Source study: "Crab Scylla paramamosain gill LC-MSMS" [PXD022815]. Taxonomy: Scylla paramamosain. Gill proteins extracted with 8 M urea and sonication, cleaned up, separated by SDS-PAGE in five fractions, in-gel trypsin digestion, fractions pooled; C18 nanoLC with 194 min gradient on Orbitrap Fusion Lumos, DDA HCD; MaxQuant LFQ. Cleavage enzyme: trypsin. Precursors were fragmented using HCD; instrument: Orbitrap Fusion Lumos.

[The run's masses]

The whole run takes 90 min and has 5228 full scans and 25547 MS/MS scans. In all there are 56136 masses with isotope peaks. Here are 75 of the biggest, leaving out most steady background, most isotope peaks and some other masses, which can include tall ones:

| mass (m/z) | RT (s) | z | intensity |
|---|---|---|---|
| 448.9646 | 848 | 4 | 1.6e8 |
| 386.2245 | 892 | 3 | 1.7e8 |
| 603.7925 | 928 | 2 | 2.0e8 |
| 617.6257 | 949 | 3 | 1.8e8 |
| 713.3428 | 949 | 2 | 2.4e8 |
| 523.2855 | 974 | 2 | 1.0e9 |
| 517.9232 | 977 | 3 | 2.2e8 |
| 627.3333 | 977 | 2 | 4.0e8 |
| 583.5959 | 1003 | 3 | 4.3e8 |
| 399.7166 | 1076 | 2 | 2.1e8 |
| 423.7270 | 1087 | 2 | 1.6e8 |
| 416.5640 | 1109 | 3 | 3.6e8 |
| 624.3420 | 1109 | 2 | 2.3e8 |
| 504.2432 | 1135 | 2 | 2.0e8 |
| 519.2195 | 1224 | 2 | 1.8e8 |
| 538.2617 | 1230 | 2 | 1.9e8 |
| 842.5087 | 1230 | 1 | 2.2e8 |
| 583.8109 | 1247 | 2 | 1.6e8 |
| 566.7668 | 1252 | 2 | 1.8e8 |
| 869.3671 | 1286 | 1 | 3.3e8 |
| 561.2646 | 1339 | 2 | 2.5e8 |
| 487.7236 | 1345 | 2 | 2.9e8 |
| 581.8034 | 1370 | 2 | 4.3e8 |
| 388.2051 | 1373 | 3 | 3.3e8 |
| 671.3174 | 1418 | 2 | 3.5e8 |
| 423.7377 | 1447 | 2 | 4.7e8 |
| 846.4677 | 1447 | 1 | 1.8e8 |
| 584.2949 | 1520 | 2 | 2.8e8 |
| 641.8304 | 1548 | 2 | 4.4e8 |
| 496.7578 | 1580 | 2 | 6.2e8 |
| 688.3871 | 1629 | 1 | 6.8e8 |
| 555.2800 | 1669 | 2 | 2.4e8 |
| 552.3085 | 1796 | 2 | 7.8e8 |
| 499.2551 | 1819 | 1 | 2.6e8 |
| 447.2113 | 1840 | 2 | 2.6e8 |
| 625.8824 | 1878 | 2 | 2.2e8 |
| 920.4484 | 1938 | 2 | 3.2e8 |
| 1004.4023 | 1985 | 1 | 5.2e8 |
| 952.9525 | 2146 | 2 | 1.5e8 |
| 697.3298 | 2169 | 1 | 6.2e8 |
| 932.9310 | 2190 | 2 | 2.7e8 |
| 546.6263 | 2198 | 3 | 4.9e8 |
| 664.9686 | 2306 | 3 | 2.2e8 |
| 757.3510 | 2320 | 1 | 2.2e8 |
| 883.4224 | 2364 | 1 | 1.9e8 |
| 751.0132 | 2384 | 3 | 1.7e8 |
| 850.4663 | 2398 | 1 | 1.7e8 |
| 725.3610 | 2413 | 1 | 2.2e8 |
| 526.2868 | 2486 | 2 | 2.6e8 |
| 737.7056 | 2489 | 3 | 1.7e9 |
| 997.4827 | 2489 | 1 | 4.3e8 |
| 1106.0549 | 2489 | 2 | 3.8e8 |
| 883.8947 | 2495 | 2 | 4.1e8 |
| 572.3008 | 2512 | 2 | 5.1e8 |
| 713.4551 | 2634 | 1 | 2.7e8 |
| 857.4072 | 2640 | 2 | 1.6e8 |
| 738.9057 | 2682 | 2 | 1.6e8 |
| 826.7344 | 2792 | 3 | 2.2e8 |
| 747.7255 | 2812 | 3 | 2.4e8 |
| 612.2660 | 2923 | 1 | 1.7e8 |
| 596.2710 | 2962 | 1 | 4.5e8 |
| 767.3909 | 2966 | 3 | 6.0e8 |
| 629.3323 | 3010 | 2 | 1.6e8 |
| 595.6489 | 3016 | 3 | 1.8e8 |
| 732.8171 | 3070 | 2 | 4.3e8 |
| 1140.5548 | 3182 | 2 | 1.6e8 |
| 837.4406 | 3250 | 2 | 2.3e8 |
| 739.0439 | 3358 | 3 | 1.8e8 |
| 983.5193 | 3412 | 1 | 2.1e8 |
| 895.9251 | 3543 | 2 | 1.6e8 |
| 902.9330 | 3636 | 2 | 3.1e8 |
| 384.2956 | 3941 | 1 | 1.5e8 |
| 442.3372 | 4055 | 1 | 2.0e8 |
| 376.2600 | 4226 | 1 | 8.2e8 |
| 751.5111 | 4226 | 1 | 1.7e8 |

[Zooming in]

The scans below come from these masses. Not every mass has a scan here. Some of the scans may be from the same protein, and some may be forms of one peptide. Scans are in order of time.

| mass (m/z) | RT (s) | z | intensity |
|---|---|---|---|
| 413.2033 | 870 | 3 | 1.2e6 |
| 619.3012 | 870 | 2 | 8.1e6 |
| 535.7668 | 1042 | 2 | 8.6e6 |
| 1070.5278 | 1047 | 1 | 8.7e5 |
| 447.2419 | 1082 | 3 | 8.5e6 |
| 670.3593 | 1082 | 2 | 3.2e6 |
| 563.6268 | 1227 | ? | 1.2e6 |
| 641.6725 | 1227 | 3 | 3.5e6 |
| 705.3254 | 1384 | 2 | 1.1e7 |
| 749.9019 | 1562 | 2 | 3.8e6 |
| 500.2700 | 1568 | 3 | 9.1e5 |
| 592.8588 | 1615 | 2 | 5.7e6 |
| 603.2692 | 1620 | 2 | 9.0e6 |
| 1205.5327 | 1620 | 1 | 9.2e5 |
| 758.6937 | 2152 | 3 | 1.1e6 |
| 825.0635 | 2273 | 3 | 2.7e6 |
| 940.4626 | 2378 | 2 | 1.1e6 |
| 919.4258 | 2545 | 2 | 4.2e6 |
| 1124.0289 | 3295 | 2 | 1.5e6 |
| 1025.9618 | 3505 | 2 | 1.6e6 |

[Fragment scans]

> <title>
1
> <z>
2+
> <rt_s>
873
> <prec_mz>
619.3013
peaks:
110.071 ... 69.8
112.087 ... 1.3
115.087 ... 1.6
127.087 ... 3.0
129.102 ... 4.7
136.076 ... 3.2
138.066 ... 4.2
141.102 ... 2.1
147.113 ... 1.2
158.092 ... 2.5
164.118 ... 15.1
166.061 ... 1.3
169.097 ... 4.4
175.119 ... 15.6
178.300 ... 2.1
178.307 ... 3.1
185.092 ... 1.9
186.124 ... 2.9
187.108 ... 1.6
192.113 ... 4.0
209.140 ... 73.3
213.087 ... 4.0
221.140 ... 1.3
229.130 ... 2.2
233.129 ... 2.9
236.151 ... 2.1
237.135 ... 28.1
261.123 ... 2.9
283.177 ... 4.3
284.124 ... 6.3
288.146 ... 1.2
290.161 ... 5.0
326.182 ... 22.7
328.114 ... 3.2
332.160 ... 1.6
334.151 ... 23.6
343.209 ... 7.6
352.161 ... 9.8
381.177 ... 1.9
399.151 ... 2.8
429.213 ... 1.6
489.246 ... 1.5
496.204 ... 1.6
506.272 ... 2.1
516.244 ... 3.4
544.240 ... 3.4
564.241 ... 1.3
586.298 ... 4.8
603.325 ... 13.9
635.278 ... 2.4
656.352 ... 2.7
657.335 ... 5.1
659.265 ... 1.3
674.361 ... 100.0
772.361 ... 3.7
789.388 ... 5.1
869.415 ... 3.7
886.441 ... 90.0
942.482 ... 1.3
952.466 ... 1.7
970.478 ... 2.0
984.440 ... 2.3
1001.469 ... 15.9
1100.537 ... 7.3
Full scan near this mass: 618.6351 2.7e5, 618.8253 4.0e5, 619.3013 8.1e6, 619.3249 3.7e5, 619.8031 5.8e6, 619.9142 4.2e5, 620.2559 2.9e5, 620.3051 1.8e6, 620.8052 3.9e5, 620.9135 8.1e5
Likeliest peptide: HVDPDAPYPAR
Assignment confidence: 99%
Could also be: none
Source protein: Gelsolin-like domain-containing protein (O3P69_013724, A0AAW0SQM4)
Identified fragments: 175.119 y_1 +R, 343.209 y_3 +PA, 506.272 y_4 +Y, 603.325 y_5 +P, 674.361 y_6 +A, 789.388 y_7 +D, 886.441 y_8 +P, 1001.469 y_9 +D, 1100.537 y_10 +V, 237.135 b_2 +HV, 352.161 b_3 +D, 564.241 b_5 +PD, 635.278 b_6 +A, 158.092 y_1-NH3, 229.130 y_2-NH3, 326.182 y_3-NH3, 489.246 y_4-NH3, 586.298 y_5-NH3, 657.335 y_6-NH3, 772.361 y_7-NH3, 869.415 y_8-NH3, 984.440 y_9-NH3, 334.151 b_3-H2O, 209.140 a_2, 141.102 int AP-CO, 169.097 int AP, 185.092 int DP-CO, 213.087 int DP, 233.129 int PY-CO, 261.123 int PY, 284.124 int PDA, 328.114 int DPD, 332.160 int APY, 381.177 int PDAP, 399.151 int DPDA, 429.213 int APYP, 544.240 int PDAPY, 110.071 immonium H, 112.087 immonium R-NH3, 136.076 immonium Y

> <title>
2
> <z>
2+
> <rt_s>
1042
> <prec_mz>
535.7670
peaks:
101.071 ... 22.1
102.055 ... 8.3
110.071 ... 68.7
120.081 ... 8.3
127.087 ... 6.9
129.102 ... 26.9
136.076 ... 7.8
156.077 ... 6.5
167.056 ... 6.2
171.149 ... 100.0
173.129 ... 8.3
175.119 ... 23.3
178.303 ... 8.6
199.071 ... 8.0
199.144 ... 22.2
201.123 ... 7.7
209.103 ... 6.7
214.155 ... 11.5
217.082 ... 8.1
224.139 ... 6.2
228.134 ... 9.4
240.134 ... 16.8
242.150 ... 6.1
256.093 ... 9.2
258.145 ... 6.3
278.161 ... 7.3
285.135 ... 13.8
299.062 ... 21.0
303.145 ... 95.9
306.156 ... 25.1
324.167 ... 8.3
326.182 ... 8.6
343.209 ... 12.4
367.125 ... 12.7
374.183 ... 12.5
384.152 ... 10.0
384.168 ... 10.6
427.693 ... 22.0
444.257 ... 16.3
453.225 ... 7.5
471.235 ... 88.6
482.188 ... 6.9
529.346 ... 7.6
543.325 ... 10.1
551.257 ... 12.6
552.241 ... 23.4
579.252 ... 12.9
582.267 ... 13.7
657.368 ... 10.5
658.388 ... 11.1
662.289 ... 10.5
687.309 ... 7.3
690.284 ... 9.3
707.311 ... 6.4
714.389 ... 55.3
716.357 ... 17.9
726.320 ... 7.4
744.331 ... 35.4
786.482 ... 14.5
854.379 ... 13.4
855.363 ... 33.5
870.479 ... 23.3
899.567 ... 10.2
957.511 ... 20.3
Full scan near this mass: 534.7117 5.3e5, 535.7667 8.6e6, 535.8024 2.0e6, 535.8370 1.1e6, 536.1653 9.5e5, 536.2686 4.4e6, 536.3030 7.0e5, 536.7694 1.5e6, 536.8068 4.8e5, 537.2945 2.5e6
Likeliest peptide: VVQGSEPAHF
Assignment confidence: 99%
Could also be: none
Source protein: Gelsolin-like domain-containing protein (O3P69_013724, A0AAW0SQM4)
Identified fragments: 303.145 y_2 +HF, 374.183 y_3 +A, 471.235 y_4 +P, 687.309 y_6 +SE, 744.331 y_7 +G, 199.144 b_2 +VV, 453.225 b_9 2+, 285.135 y_2-H2O, 582.267 y_5-H2O, 726.320 y_7-H2O, 854.379 y_8-H2O, 855.363 y_8-NH3, 427.693 y_8-H2O 2+, 171.149 a_2, 199.071 int SE-H2O, 209.103 int AH, 217.082 int SE, 228.134 int VQ, 306.156 int PAH, 101.071 immonium Q, 102.055 immonium E, 110.071 immonium H, 120.081 immonium F

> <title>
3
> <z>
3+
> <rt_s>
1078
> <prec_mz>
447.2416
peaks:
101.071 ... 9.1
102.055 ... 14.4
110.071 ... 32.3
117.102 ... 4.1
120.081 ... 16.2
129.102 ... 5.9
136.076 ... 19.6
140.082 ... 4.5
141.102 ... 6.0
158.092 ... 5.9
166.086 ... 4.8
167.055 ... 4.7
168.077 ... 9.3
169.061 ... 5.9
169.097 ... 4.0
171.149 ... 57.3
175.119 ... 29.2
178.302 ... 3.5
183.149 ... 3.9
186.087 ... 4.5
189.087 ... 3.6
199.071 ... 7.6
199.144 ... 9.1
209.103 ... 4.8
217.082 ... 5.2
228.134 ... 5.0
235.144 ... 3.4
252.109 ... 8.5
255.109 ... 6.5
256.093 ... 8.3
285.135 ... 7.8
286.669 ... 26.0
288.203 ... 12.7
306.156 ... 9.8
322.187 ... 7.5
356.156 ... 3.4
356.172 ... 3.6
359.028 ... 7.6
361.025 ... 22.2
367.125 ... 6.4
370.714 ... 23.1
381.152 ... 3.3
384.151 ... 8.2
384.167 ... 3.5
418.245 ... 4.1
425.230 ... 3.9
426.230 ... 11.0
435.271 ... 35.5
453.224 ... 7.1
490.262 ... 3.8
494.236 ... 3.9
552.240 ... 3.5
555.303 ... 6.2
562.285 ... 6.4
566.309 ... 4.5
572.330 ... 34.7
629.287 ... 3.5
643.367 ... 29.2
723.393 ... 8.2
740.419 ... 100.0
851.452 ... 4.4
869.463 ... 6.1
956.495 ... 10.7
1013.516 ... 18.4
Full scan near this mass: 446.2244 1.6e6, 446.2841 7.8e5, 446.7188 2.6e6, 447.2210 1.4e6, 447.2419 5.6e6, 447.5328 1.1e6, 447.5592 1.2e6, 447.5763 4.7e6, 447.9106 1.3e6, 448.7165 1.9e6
Compared with scan 2, the neutral mass is about 269.18 Da heavier. Shared peaks include that scan's b_2 and b_9 2+. Moved by the same mass: that scan's y_2 to 572.330 (y_4 here), y_3 to 643.367 (y_5 here), y_4 to 740.419 (y_6 here), y_6 to 956.495 (y_8 here), y_7 to 1013.516 (y_9 here).
Likeliest peptide: VVQGSEPAHFLR
Assignment confidence: 99%
Could also be: none
Source protein: Gelsolin-like domain-containing protein (O3P69_013724, A0AAW0SQM4)
Identified fragments: 175.119 y_1 +R, 288.203 y_2 +L, 435.271 y_3 +F, 572.330 y_4 +H, 286.669 y_4 2+, 643.367 y_5 +A, 322.187 y_5 2+, 740.419 y_6 +P, 370.714 y_6 2+, 869.463 y_7 +E, 956.495 y_8 +S, 1013.516 y_9 +G, 199.144 b_2 +VV, 453.224 b_9 2+, 158.092 y_1-NH3, 418.245 y_3-NH3, 555.303 y_4-NH3, 723.393 y_6-NH3, 851.452 y_7-H2O, 426.230 y_7-H2O 2+, 562.285 y_10-H2O 2+, 171.149 a_2, 141.102 int PA-CO, 169.097 int PA, 186.087 int QG, 189.087 int SE-CO, 199.071 int SE-H2O, 209.103 int AH, 217.082 int SE, 228.134 int VQ, 285.135 int HF, 306.156 int PAH, 356.172 int AHF, 566.309 int PAHFL, 101.071 immonium Q, 102.055 immonium E, 110.071 immonium H, 120.081 immonium F

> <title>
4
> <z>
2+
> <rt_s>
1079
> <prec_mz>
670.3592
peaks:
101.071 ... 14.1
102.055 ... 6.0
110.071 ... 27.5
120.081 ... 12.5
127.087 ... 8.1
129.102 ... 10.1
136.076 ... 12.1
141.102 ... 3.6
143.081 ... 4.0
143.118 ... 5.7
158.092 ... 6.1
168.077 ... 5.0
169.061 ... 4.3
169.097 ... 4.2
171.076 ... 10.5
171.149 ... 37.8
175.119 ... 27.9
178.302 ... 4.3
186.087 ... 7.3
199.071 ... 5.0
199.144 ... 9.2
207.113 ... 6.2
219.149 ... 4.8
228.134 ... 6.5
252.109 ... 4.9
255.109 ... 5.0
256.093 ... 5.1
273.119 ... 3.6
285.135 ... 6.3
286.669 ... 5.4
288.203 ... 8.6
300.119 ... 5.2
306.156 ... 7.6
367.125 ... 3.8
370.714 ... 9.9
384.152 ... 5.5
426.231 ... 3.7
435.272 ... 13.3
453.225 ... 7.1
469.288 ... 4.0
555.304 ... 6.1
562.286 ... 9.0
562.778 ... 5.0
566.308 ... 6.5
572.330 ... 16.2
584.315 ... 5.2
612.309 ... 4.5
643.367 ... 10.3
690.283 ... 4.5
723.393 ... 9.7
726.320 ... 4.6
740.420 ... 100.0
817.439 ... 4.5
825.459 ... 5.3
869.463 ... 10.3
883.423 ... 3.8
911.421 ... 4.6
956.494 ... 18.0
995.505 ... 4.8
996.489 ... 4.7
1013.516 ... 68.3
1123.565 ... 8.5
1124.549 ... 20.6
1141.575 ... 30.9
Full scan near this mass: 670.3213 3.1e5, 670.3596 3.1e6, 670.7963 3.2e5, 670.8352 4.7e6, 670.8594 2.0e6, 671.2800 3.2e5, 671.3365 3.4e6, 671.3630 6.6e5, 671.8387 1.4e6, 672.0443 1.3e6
The same neutral mass as scan 3, in a different charge state and at about the same time. Recurring here: that scan's y_3, y_4, y_5, y_6, y_6 2+, y_7, y_8 and y_9.
Likeliest peptide: VVQGSEPAHFLR
Assignment confidence: 99%
Could also be: none
Source protein: Gelsolin-like domain-containing protein (O3P69_013724, A0AAW0SQM4)
Identified fragments: 175.119 y_1 +R, 288.203 y_2 +L, 435.272 y_3 +F, 572.330 y_4 +H, 643.367 y_5 +A, 740.420 y_6 +P, 370.714 y_6 2+, 869.463 y_7 +E, 956.494 y_8 +S, 1013.516 y_9 +G, 1141.575 y_10 +Q, 199.144 b_2 +VV, 453.225 b_9 2+, 158.092 y_1-NH3, 555.304 y_4-NH3, 723.393 y_6-NH3, 426.231 y_7-H2O 2+, 995.505 y_9-H2O, 996.489 y_9-NH3, 1123.565 y_10-H2O, 1124.549 y_10-NH3, 562.286 y_10-H2O 2+, 562.778 y_10-NH3 2+, 612.309 y_11-NH3 2+, 171.149 a_2, 141.102 int PA-CO, 169.097 int PA, 186.087 int QG, 228.134 int VQ, 255.109 int QGS-H2O, 273.119 int QGS, 285.135 int HF, 306.156 int PAH, 566.308 int PAHFL, 101.071 immonium Q, 102.055 immonium E, 110.071 immonium H, 120.081 immonium F

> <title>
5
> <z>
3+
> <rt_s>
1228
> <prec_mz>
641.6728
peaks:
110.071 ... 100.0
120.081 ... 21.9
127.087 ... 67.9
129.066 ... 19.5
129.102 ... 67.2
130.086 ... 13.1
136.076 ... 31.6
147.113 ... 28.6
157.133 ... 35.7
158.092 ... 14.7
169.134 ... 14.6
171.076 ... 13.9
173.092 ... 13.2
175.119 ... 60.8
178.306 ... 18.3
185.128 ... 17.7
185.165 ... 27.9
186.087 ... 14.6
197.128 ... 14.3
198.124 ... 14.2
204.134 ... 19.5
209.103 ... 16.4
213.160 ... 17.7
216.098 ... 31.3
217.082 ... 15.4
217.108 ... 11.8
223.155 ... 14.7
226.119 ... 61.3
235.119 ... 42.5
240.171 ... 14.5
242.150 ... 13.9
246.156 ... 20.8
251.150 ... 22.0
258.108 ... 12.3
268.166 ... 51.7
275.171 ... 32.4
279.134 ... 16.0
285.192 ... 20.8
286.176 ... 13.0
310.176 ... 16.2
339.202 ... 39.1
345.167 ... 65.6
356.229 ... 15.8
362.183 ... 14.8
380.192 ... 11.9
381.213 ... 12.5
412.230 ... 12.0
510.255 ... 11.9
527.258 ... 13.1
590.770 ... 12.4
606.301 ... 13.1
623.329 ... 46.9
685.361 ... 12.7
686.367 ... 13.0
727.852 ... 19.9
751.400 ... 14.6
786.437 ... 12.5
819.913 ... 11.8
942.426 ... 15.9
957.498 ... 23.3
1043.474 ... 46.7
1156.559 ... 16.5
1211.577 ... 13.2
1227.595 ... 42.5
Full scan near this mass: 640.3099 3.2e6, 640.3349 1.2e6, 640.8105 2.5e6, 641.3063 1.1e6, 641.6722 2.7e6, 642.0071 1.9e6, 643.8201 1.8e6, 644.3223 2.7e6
Likeliest peptide: LK[Carbamyl]AITAANAIRDDDHAGK
Assignment confidence: 80%
Could also be: [Carbamyl]-LKAITAANAIRDDDHAGK (confidence 10%)
Same sequence; the site is what is uncertain.
Source protein: Gelsolin-like domain-containing protein (O3P69_013724, A0AAW0SQM4)
Identified fragments, assuming the first: 147.113 y_1 +K, 204.134 y_2 +G, 275.171 y_3 +A, 412.230 y_4 +H, 527.258 y_5 +D, 1211.577 y_11, 727.852 y_14 2+ +TAA, 819.913 y_16 2+ +AI, 285.192 b_2 +LK[Carbamyl], 356.229 b_3 +A, 129.102 y_1-H2O, 130.086 y_1-NH3, 268.166 b_2-NH3, 339.202 b_3-NH3, 286.176 int AIT, 110.071 immonium H

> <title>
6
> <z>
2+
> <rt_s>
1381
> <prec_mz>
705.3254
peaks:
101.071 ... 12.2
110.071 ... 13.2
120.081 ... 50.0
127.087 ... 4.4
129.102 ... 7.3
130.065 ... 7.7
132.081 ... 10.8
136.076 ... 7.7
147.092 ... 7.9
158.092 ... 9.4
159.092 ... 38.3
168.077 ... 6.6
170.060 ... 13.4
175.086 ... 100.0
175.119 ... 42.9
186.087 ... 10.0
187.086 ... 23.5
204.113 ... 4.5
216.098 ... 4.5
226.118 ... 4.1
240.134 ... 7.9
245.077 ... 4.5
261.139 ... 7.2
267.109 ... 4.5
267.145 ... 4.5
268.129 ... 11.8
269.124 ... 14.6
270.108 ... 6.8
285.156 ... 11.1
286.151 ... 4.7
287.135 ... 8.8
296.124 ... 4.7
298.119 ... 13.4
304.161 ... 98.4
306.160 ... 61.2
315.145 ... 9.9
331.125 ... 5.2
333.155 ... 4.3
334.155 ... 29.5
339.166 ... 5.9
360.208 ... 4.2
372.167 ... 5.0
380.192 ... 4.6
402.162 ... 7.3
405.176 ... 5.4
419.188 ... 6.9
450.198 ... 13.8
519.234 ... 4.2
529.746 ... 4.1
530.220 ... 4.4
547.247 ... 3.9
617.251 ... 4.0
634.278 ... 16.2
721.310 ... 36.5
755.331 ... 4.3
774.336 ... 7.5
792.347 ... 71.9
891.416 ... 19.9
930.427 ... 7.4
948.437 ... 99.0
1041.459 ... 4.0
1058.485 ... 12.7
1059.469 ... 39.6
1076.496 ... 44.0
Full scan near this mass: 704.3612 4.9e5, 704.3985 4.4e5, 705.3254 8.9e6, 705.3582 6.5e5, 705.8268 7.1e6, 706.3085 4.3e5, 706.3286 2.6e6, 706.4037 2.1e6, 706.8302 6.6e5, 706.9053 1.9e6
Likeliest peptide: FWQGVASSQDER
Assignment confidence: 99%
Could also be: none
Source protein: Gelsolin-like domain-containing protein (O3P69_013724, A0AAW0SQM4)
Identified fragments: 175.119 y_1 +R, 304.161 y_2 +E, 419.188 y_3 +D, 547.247 y_4 +Q, 634.278 y_5 +S, 721.310 y_6 +S, 792.347 y_7 +A, 891.416 y_8 +V, 948.437 y_9 +G, 1076.496 y_10 +Q, 334.155 b_2 +FW, 519.234 b_4 +QG, 158.092 y_1-NH3, 286.151 y_2-H2O, 287.135 y_2-NH3, 402.162 y_3-NH3, 530.220 y_4-NH3, 617.251 y_5-NH3, 774.336 y_7-H2O, 930.427 y_9-H2O, 1058.485 y_10-H2O, 1059.469 y_10-NH3, 529.746 y_10-H2O 2+, 306.160 a_2, 186.087 int QG, 216.098 int SQ, 245.077 int DE, 285.156 int QGV, 315.145 int WQ, 331.125 int SQD, 372.167 int WQG, 101.071 immonium Q, 120.081 immonium F, 159.092 immonium W

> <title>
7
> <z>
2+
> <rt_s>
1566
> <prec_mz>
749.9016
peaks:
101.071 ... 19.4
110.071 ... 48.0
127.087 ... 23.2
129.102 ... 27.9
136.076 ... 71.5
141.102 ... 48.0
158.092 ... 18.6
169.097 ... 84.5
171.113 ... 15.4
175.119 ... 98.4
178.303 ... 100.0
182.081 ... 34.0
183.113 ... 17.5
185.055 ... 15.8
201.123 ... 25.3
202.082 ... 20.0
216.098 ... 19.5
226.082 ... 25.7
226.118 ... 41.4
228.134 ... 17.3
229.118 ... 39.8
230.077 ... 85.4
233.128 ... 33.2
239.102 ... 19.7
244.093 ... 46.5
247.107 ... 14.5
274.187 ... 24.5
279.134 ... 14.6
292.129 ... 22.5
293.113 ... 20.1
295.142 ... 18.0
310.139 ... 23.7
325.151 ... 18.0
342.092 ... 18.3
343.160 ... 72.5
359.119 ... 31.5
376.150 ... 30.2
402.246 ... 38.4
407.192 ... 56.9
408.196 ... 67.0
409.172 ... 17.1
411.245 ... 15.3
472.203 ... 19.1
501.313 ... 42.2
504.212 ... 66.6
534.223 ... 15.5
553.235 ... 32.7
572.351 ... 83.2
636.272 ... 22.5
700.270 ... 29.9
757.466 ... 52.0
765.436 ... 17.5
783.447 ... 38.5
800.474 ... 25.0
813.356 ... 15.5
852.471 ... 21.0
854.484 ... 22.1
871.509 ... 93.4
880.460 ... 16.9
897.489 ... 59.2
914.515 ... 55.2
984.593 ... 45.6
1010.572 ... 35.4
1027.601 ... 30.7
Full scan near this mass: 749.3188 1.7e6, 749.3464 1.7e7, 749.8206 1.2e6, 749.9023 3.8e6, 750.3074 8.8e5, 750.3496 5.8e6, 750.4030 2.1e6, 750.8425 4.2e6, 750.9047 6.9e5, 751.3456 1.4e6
Likeliest peptide: LDNELNGK[Carbamyl]AVQVR
Assignment confidence: 90%
Could also be: none
Source protein: Gelsolin-like domain-containing protein (O3P69_013724, A0AAW0SQM4)
Identified fragments: 175.119 y_1 +R, 274.187 y_2 +V, 402.246 y_3 +Q, 501.313 y_4 +V, 572.351 y_5 +A, 800.474 y_7 +GK[Carbamyl], 914.515 y_8 +N, 1027.601 y_9 +L, 229.118 b_2 +LD, 343.160 b_3 +N, 472.203 b_4 +E, 158.092 y_1-NH3, 783.447 y_7-NH3, 897.489 y_8-NH3, 1010.572 y_9-NH3, 325.151 b_3-H2O, 201.123 a_2, 359.119 int DNE, 101.071 immonium Q

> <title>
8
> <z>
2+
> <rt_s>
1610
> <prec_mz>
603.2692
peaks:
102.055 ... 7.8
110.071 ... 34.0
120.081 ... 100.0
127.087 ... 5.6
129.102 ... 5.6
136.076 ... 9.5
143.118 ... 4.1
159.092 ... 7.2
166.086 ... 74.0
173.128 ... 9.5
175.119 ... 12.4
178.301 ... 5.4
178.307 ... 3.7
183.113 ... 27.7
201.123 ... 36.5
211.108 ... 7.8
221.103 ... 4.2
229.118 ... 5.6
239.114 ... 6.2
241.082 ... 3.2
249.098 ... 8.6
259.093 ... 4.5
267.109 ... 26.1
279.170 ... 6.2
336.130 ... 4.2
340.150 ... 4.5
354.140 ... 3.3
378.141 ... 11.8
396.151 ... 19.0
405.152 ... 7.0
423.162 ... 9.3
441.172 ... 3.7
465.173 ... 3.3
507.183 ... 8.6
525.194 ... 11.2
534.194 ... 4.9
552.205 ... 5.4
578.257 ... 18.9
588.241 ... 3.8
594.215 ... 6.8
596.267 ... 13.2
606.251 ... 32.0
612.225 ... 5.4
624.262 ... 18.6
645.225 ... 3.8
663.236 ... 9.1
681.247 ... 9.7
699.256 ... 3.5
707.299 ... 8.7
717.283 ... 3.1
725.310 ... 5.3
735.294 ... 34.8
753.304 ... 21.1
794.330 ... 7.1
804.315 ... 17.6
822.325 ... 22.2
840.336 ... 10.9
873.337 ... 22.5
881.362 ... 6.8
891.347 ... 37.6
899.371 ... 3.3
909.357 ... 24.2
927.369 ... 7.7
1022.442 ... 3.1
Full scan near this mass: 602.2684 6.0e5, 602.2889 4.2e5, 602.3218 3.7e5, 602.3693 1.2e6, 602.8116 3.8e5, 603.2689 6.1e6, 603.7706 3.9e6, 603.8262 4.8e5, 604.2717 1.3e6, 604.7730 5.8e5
Likeliest peptide: EVEEHESSLF
Assignment confidence: 99%
Could also be: none
Source protein: Gelsolin-like domain-containing protein (O3P69_013724, A0AAW0SQM4)
Identified fragments: 166.086 y_1 +F, 279.170 y_2 +L, 229.118 b_2 +EV, 624.262 b_5 +EEH, 753.304 b_6 +E, 840.336 b_7 +S, 927.369 b_8 +S, 211.108 b_2-H2O, 340.150 b_3-H2O, 606.251 b_5-H2O, 735.294 b_6-H2O, 822.325 b_7-H2O, 909.357 b_8-H2O, 1022.442 b_9-H2O, 102.055 a_1, 201.123 a_2, 596.267 a_5, 725.310 a_6, 899.371 a_8, 239.114 int EH-CO, 241.082 int EE-H2O, 249.098 int EH-H2O, 259.093 int EE, 267.109 int EH, 336.130 int HES-H2O, 354.140 int HES, 378.141 int EEH-H2O, 396.151 int EEH, 441.172 int HESS, 525.194 int EEHE, 110.071 immonium H, 120.081 immonium F

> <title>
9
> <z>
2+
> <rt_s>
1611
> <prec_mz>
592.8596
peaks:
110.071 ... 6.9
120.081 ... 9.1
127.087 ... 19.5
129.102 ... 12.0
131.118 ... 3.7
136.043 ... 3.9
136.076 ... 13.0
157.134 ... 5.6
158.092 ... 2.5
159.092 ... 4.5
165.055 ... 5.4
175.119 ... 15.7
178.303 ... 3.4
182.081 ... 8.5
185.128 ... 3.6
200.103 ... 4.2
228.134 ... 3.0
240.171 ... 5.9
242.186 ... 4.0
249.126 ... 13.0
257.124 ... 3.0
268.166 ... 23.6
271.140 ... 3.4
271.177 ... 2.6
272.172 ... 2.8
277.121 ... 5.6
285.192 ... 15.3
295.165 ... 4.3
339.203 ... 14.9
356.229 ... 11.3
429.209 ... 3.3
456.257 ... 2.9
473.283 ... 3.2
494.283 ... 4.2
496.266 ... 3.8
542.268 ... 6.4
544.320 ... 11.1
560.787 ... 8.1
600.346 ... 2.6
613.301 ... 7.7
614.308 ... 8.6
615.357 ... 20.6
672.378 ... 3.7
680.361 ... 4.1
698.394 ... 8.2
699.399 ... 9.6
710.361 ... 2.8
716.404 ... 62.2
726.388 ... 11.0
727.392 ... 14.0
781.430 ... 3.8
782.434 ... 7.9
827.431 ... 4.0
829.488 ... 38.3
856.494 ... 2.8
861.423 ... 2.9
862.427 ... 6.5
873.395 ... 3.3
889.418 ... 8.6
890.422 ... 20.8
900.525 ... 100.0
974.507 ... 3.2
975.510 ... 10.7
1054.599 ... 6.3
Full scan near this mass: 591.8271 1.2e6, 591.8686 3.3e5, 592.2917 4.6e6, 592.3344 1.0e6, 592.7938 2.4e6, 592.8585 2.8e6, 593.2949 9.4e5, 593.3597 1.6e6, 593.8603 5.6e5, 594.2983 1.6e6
Likeliest peptide: LK[Carbamyl]AITAANAIR
Assignment confidence: 90%
Could also be: none
Source protein: Gelsolin-like domain-containing protein (O3P69_013724, A0AAW0SQM4)
Identified fragments: 175.119 y_1 +R, 473.283 y_4 +NAI, 544.320 y_5 +A, 615.357 y_6 +A, 716.404 y_7 +T, 829.488 y_8 +I, 900.525 y_9 +A, 285.192 b_2 +LK[Carbamyl], 356.229 b_3 +A, 158.092 y_1-NH3, 271.177 y_2-NH3, 456.257 y_4-NH3, 698.394 y_7-H2O, 1054.599 y_10-NH3, 268.166 b_2-NH3, 339.203 b_3-NH3, 157.134 int AI-CO, 185.128 int AI, 257.124 int AAN

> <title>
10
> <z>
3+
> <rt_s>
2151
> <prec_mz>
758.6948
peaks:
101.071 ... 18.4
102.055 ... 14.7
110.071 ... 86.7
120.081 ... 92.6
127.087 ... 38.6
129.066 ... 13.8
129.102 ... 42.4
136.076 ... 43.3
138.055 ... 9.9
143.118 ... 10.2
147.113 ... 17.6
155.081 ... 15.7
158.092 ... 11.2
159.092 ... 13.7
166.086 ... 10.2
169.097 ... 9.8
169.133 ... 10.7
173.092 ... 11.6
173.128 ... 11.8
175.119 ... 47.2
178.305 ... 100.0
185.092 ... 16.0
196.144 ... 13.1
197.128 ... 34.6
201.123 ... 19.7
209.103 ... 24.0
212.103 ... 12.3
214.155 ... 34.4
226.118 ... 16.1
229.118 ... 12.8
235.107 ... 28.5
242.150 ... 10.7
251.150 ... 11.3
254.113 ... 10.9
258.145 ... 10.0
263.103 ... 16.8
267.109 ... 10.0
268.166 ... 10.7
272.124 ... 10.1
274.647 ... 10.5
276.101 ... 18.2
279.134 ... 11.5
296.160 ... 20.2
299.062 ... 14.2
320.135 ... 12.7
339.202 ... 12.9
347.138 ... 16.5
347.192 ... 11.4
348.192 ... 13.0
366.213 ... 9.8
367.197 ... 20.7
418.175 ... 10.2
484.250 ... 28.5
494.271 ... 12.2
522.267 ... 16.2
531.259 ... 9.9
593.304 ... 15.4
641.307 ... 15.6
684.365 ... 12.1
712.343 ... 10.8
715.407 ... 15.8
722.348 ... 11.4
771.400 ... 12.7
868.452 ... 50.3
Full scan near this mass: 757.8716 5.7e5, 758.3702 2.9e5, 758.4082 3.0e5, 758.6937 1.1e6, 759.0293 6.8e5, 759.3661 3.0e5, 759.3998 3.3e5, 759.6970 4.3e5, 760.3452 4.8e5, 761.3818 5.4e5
Likeliest peptide: QIAAM[Oxidation]QAVEADFDPSSLHAEK
Assignment confidence: 90%
Could also be: none
Source protein: Gelsolin-like domain-containing protein (O3P69_013724, A0AAW0SQM4)
Identified fragments: 147.113 y_1 +K, 347.192 y_3 +AE, 484.250 y_4 +H, 684.365 y_6 +SL, 771.400 y_7 +S, 868.452 y_8 +P, 242.150 b_2 +QI, 531.259 b_5 +AAM[Oxidation], 129.102 y_1-H2O, 258.145 y_2-H2O, 296.160 b_3-NH3, 366.213 b_4-H2O, 367.197 b_4-NH3, 641.307 b_6-H2O, 712.343 b_7-H2O, 101.071 a_1, 214.155 a_2, 254.113 int PSS-H2O, 272.124 int PSS, 347.138 int AM[Oxidation]Q, 418.175 int AAM[Oxidation]Q, 522.267 int PSSLH, 593.304 int PSSLHA, 102.055 immonium E, 110.071 immonium H, 120.081 immonium F

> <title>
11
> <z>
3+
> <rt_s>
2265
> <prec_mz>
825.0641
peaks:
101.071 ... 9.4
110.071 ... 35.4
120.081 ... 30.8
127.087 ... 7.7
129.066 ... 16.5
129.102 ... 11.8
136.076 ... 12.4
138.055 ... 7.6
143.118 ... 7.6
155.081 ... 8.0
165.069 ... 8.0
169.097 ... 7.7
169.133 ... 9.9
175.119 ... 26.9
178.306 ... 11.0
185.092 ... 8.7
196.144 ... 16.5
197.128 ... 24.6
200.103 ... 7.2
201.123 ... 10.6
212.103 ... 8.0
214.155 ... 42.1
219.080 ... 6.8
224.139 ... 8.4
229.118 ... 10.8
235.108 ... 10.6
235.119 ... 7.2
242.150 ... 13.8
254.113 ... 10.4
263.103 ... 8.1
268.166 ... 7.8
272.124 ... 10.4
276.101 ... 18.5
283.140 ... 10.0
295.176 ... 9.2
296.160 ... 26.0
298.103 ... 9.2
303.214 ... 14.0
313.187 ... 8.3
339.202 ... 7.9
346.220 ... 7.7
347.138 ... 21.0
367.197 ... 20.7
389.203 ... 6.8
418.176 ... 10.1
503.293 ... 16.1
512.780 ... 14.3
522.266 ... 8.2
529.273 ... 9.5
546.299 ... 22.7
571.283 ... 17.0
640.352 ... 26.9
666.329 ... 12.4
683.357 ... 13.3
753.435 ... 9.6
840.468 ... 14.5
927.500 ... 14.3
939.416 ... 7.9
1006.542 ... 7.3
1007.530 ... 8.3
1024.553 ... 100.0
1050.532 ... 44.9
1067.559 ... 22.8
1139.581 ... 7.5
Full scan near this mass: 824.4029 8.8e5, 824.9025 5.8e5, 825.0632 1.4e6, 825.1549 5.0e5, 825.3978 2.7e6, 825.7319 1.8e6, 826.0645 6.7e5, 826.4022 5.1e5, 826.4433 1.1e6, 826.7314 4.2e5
Likeliest peptide: unidentified

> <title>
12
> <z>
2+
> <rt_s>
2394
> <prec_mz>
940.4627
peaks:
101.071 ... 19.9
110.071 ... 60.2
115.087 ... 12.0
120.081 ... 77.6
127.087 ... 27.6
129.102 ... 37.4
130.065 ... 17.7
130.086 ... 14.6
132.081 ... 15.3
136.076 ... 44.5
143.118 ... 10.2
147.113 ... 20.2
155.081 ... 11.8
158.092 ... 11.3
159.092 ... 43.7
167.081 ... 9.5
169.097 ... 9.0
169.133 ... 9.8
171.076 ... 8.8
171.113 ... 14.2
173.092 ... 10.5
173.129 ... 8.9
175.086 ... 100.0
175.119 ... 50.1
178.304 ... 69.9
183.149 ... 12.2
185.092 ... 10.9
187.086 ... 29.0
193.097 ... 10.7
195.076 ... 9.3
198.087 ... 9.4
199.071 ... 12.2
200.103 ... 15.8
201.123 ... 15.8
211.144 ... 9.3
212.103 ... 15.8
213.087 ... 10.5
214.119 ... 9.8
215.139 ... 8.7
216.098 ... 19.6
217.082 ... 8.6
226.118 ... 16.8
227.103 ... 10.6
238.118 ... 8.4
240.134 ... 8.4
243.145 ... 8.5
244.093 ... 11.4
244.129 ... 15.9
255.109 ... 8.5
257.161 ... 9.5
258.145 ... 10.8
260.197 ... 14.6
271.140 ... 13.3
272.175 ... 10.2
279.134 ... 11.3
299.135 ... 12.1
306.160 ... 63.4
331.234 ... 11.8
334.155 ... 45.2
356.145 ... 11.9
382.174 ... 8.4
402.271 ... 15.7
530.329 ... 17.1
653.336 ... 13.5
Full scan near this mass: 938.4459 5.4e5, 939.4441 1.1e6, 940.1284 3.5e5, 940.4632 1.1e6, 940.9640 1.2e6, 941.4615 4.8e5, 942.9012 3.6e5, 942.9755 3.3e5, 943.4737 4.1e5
Likeliest peptide: FWLGSQTSQDEAGAAAIK
Assignment confidence: 75%
Could also be: anything else (confidence 25%)
Source protein: Gelsolin-like domain-containing protein (O3P69_013724, A0AAW0SQM4), if the peptide is right
Identified fragments: 147.113 y_1 +K, 260.197 y_2 +I, 331.234 y_3 +A, 402.271 y_4 +A, 530.329 y_6 +GA, 334.155 b_2 +FW, 129.102 y_1-H2O, 130.086 y_1-NH3, 306.160 a_2, 200.103 int AGA, 214.119 int AAA, 240.134 int LGS-H2O, 258.145 int LGS, 271.140 int AGAA, 101.071 immonium Q, 120.081 immonium F, 159.092 immonium W

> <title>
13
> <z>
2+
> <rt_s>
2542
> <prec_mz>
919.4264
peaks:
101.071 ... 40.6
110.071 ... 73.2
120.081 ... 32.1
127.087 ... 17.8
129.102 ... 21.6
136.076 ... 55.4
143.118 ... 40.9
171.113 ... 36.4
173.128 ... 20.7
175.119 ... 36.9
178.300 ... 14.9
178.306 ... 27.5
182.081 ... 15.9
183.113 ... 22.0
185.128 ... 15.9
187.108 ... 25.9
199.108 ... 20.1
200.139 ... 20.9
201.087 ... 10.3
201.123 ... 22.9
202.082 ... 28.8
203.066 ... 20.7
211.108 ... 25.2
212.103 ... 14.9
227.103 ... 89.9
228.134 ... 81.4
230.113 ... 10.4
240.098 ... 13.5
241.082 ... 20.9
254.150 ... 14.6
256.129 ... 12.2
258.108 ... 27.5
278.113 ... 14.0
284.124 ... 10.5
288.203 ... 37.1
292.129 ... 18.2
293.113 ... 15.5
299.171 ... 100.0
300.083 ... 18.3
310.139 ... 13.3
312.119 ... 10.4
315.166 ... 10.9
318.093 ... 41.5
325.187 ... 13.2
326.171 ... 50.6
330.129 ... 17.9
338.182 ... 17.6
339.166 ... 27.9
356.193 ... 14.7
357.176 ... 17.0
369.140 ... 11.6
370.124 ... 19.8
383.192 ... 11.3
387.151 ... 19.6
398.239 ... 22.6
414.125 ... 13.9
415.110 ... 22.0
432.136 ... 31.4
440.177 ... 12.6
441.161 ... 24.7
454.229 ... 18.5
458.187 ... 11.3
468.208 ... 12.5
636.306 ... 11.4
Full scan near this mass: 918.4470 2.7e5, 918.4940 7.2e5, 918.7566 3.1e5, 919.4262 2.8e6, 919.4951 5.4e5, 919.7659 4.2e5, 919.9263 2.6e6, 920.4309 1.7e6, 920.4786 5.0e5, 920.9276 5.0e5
Likeliest peptide: AVQVQEEAASLNSDDVY
Assignment confidence: 25%
Could also be: anything else (confidence 75%)
Source protein: Gelsolin-like domain-containing protein (O3P69_013724, A0AAW0SQM4), if the peptide is right
Identified fragments: 182.081 y_1 +Y, 171.113 b_2 +AV, 299.171 b_3 +Q, 398.239 b_4 +V, 143.118 a_2, 101.071 immonium Q, 136.076 immonium Y

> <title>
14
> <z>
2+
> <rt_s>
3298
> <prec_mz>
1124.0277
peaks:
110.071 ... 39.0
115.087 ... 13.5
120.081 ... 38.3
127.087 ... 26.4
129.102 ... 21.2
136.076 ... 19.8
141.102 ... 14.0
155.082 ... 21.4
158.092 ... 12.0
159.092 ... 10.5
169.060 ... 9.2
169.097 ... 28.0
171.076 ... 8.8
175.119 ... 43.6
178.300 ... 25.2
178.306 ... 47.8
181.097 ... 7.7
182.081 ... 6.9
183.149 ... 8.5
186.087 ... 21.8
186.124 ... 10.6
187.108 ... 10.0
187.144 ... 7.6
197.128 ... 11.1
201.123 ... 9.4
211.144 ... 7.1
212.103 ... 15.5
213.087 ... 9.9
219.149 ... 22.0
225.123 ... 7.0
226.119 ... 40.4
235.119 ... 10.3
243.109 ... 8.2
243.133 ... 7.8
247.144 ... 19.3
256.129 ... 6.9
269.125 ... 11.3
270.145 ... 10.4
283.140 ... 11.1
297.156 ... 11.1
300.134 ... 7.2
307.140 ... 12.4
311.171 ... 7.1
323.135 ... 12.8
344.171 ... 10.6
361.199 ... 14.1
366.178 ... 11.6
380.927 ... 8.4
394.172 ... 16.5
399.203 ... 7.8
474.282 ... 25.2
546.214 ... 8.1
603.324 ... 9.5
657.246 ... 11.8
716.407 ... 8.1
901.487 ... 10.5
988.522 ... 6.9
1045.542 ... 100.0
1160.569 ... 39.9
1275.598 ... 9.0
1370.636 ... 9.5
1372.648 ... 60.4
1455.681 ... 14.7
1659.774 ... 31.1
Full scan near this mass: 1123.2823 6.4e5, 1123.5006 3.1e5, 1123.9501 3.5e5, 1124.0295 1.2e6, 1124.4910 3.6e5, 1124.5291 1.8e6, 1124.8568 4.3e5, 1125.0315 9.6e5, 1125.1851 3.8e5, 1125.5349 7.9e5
Likeliest peptide: NAGPAIGFM[Oxidation]PDDGSGQIEIWR
Assignment confidence: 99%
Could also be: none
Source protein: Gelsolin-like domain-containing protein (O3P69_013724, A0AAW0SQM4)
Identified fragments: 175.119 y_1 +R, 361.199 y_2 +W, 474.282 y_3 +I, 603.324 y_4 +E, 716.407 y_5 +I, 901.487 y_7 +GQ, 988.522 y_8 +S, 1045.542 y_9 +G, 1160.569 y_10 +D, 1275.598 y_11 +D, 1372.648 y_12 +P, 186.087 b_2 +NA, 243.109 b_3 +G, 344.171 y_2-NH3, 1455.681 y_13-CH4SO, 1659.774 y_15-CH4SO, 169.060 b_2-NH3, 323.135 b_4-NH3, 394.172 b_5-NH3, 158.092 a_2, 127.087 int GP-CO, 141.102 int PA-CO, 155.082 int GP, 169.097 int PA, 213.087 int PD, 225.123 int IE-H2O, 226.119 int AGP, 243.133 int IE, 297.156 int AGPA, 120.081 immonium F, 159.092 immonium W

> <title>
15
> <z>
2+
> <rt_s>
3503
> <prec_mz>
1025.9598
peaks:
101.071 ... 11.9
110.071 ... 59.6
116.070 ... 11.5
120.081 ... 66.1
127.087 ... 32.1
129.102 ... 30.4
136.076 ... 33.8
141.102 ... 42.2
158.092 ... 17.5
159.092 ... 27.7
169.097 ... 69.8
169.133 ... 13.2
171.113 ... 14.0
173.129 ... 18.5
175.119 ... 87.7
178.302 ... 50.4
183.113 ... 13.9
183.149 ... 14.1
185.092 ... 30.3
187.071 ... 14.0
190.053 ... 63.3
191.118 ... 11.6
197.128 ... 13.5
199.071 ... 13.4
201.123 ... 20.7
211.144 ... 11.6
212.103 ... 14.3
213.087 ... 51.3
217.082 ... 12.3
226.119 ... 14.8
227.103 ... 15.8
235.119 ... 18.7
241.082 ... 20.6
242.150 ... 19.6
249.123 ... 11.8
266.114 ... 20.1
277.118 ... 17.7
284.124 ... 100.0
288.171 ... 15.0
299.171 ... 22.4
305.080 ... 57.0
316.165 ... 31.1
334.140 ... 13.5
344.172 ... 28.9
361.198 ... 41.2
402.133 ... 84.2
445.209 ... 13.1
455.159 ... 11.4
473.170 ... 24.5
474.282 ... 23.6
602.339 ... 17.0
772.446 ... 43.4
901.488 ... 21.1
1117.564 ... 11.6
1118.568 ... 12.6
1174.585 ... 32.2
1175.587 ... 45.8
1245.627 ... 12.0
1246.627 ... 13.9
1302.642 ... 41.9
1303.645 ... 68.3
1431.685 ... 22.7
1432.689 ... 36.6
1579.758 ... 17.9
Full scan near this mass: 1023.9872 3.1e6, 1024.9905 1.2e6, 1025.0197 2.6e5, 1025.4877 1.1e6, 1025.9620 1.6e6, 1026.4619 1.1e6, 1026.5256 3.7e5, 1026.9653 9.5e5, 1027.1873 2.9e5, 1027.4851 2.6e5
Likeliest peptide: [Acetyl]-M[Oxidation]DPAFEGAGSEEGLQIWR
Assignment confidence: 99%
Could also be: none
Source protein: Gelsolin-like domain-containing protein (O3P69_013724, A0AAW0SQM4)
Identified fragments: 175.119 y_1 +R, 361.198 y_2 +W, 474.282 y_3 +I, 602.339 y_4 +Q, 772.446 y_6 +GL, 901.488 y_7 +E, 1117.564 y_9 +SE, 1174.585 y_10 +G, 1245.627 y_11 +A, 1302.642 y_12 +G, 1431.685 y_13 +E, 190.053 b_1 +[Acetyl]-M[Oxidation], 305.080 b_2 +D, 402.133 b_3 +P, 473.170 b_4 +A, 158.092 y_1-NH3, 344.172 y_2-NH3, 241.082 b_2-CH4SO, 455.159 b_4-H2O, 284.124 int DPA, 299.171 int GLQ, 316.165 int PAF, 334.140 int FEG, 445.209 int PAFE, 101.071 immonium Q, 120.081 immonium F, 159.092 immonium W, 1118.568 y_9 M+1, 1175.587 y_10 M+1, 1246.627 y_11 M+1, 1432.689 y_13 M+1

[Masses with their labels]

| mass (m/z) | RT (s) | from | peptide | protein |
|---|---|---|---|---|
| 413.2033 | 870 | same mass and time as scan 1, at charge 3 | HVDPDAPYPAR | Gelsolin-like domain-containing protein (A0AAW0SQM4) |
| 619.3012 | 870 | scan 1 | HVDPDAPYPAR | Gelsolin-like domain-containing protein (A0AAW0SQM4) |
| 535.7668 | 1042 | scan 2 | VVQGSEPAHF | Gelsolin-like domain-containing protein (A0AAW0SQM4) |
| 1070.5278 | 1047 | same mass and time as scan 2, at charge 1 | VVQGSEPAHF | Gelsolin-like domain-containing protein (A0AAW0SQM4) |
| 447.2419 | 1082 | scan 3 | VVQGSEPAHFLR | Gelsolin-like domain-containing protein (A0AAW0SQM4) |
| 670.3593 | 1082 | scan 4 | VVQGSEPAHFLR | Gelsolin-like domain-containing protein (A0AAW0SQM4) |
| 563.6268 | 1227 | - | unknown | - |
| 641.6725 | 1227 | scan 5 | LK[Carbamyl]AITAANAIRDDDHAGK (site uncertain) | Gelsolin-like domain-containing protein (A0AAW0SQM4) |
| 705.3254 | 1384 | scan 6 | FWQGVASSQDER | Gelsolin-like domain-containing protein (A0AAW0SQM4) |
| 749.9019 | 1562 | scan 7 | LDNELNGK[Carbamyl]AVQVR | Gelsolin-like domain-containing protein (A0AAW0SQM4) |
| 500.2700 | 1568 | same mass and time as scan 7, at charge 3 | LDNELNGK[Carbamyl]AVQVR | Gelsolin-like domain-containing protein (A0AAW0SQM4) |
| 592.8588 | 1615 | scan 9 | LK[Carbamyl]AITAANAIR | Gelsolin-like domain-containing protein (A0AAW0SQM4) |
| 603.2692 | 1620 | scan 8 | EVEEHESSLF | Gelsolin-like domain-containing protein (A0AAW0SQM4) |
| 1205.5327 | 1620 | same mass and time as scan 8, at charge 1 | EVEEHESSLF | Gelsolin-like domain-containing protein (A0AAW0SQM4) |
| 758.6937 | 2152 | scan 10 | QIAAM[Oxidation]QAVEADFDPSSLHAEK | Gelsolin-like domain-containing protein (A0AAW0SQM4) |
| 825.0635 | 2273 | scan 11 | unknown | - |
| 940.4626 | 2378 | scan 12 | FWLGSQTSQDEAGAAAIK (uncertain) | Gelsolin-like domain-containing protein (A0AAW0SQM4), if the peptide is right |
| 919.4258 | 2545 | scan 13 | AVQVQEEAASLNSDDVY (only a guess) | Gelsolin-like domain-containing protein (A0AAW0SQM4), if the peptide is right |
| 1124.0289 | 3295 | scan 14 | NAGPAIGFM[Oxidation]PDDGSGQIEIWR | Gelsolin-like domain-containing protein (A0AAW0SQM4) |
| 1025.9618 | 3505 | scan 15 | [Acetyl]-M[Oxidation]DPAFEGAGSEEGLQIWR | Gelsolin-like domain-containing protein (A0AAW0SQM4) |

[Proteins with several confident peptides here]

- Scans 1, 2, 3, 4, 5, 6, 7, 8, 9, 10, 14 and 15: 11 peptides of Gelsolin-like domain-containing protein (O3P69_013724, A0AAW0SQM4). These scans cover residues 1-18, 93-102, 123-133, 183-200, 367-387, 394-414, 455-466 and 476-500 of its 790 residues. Scans 12 and 13 may belong here too.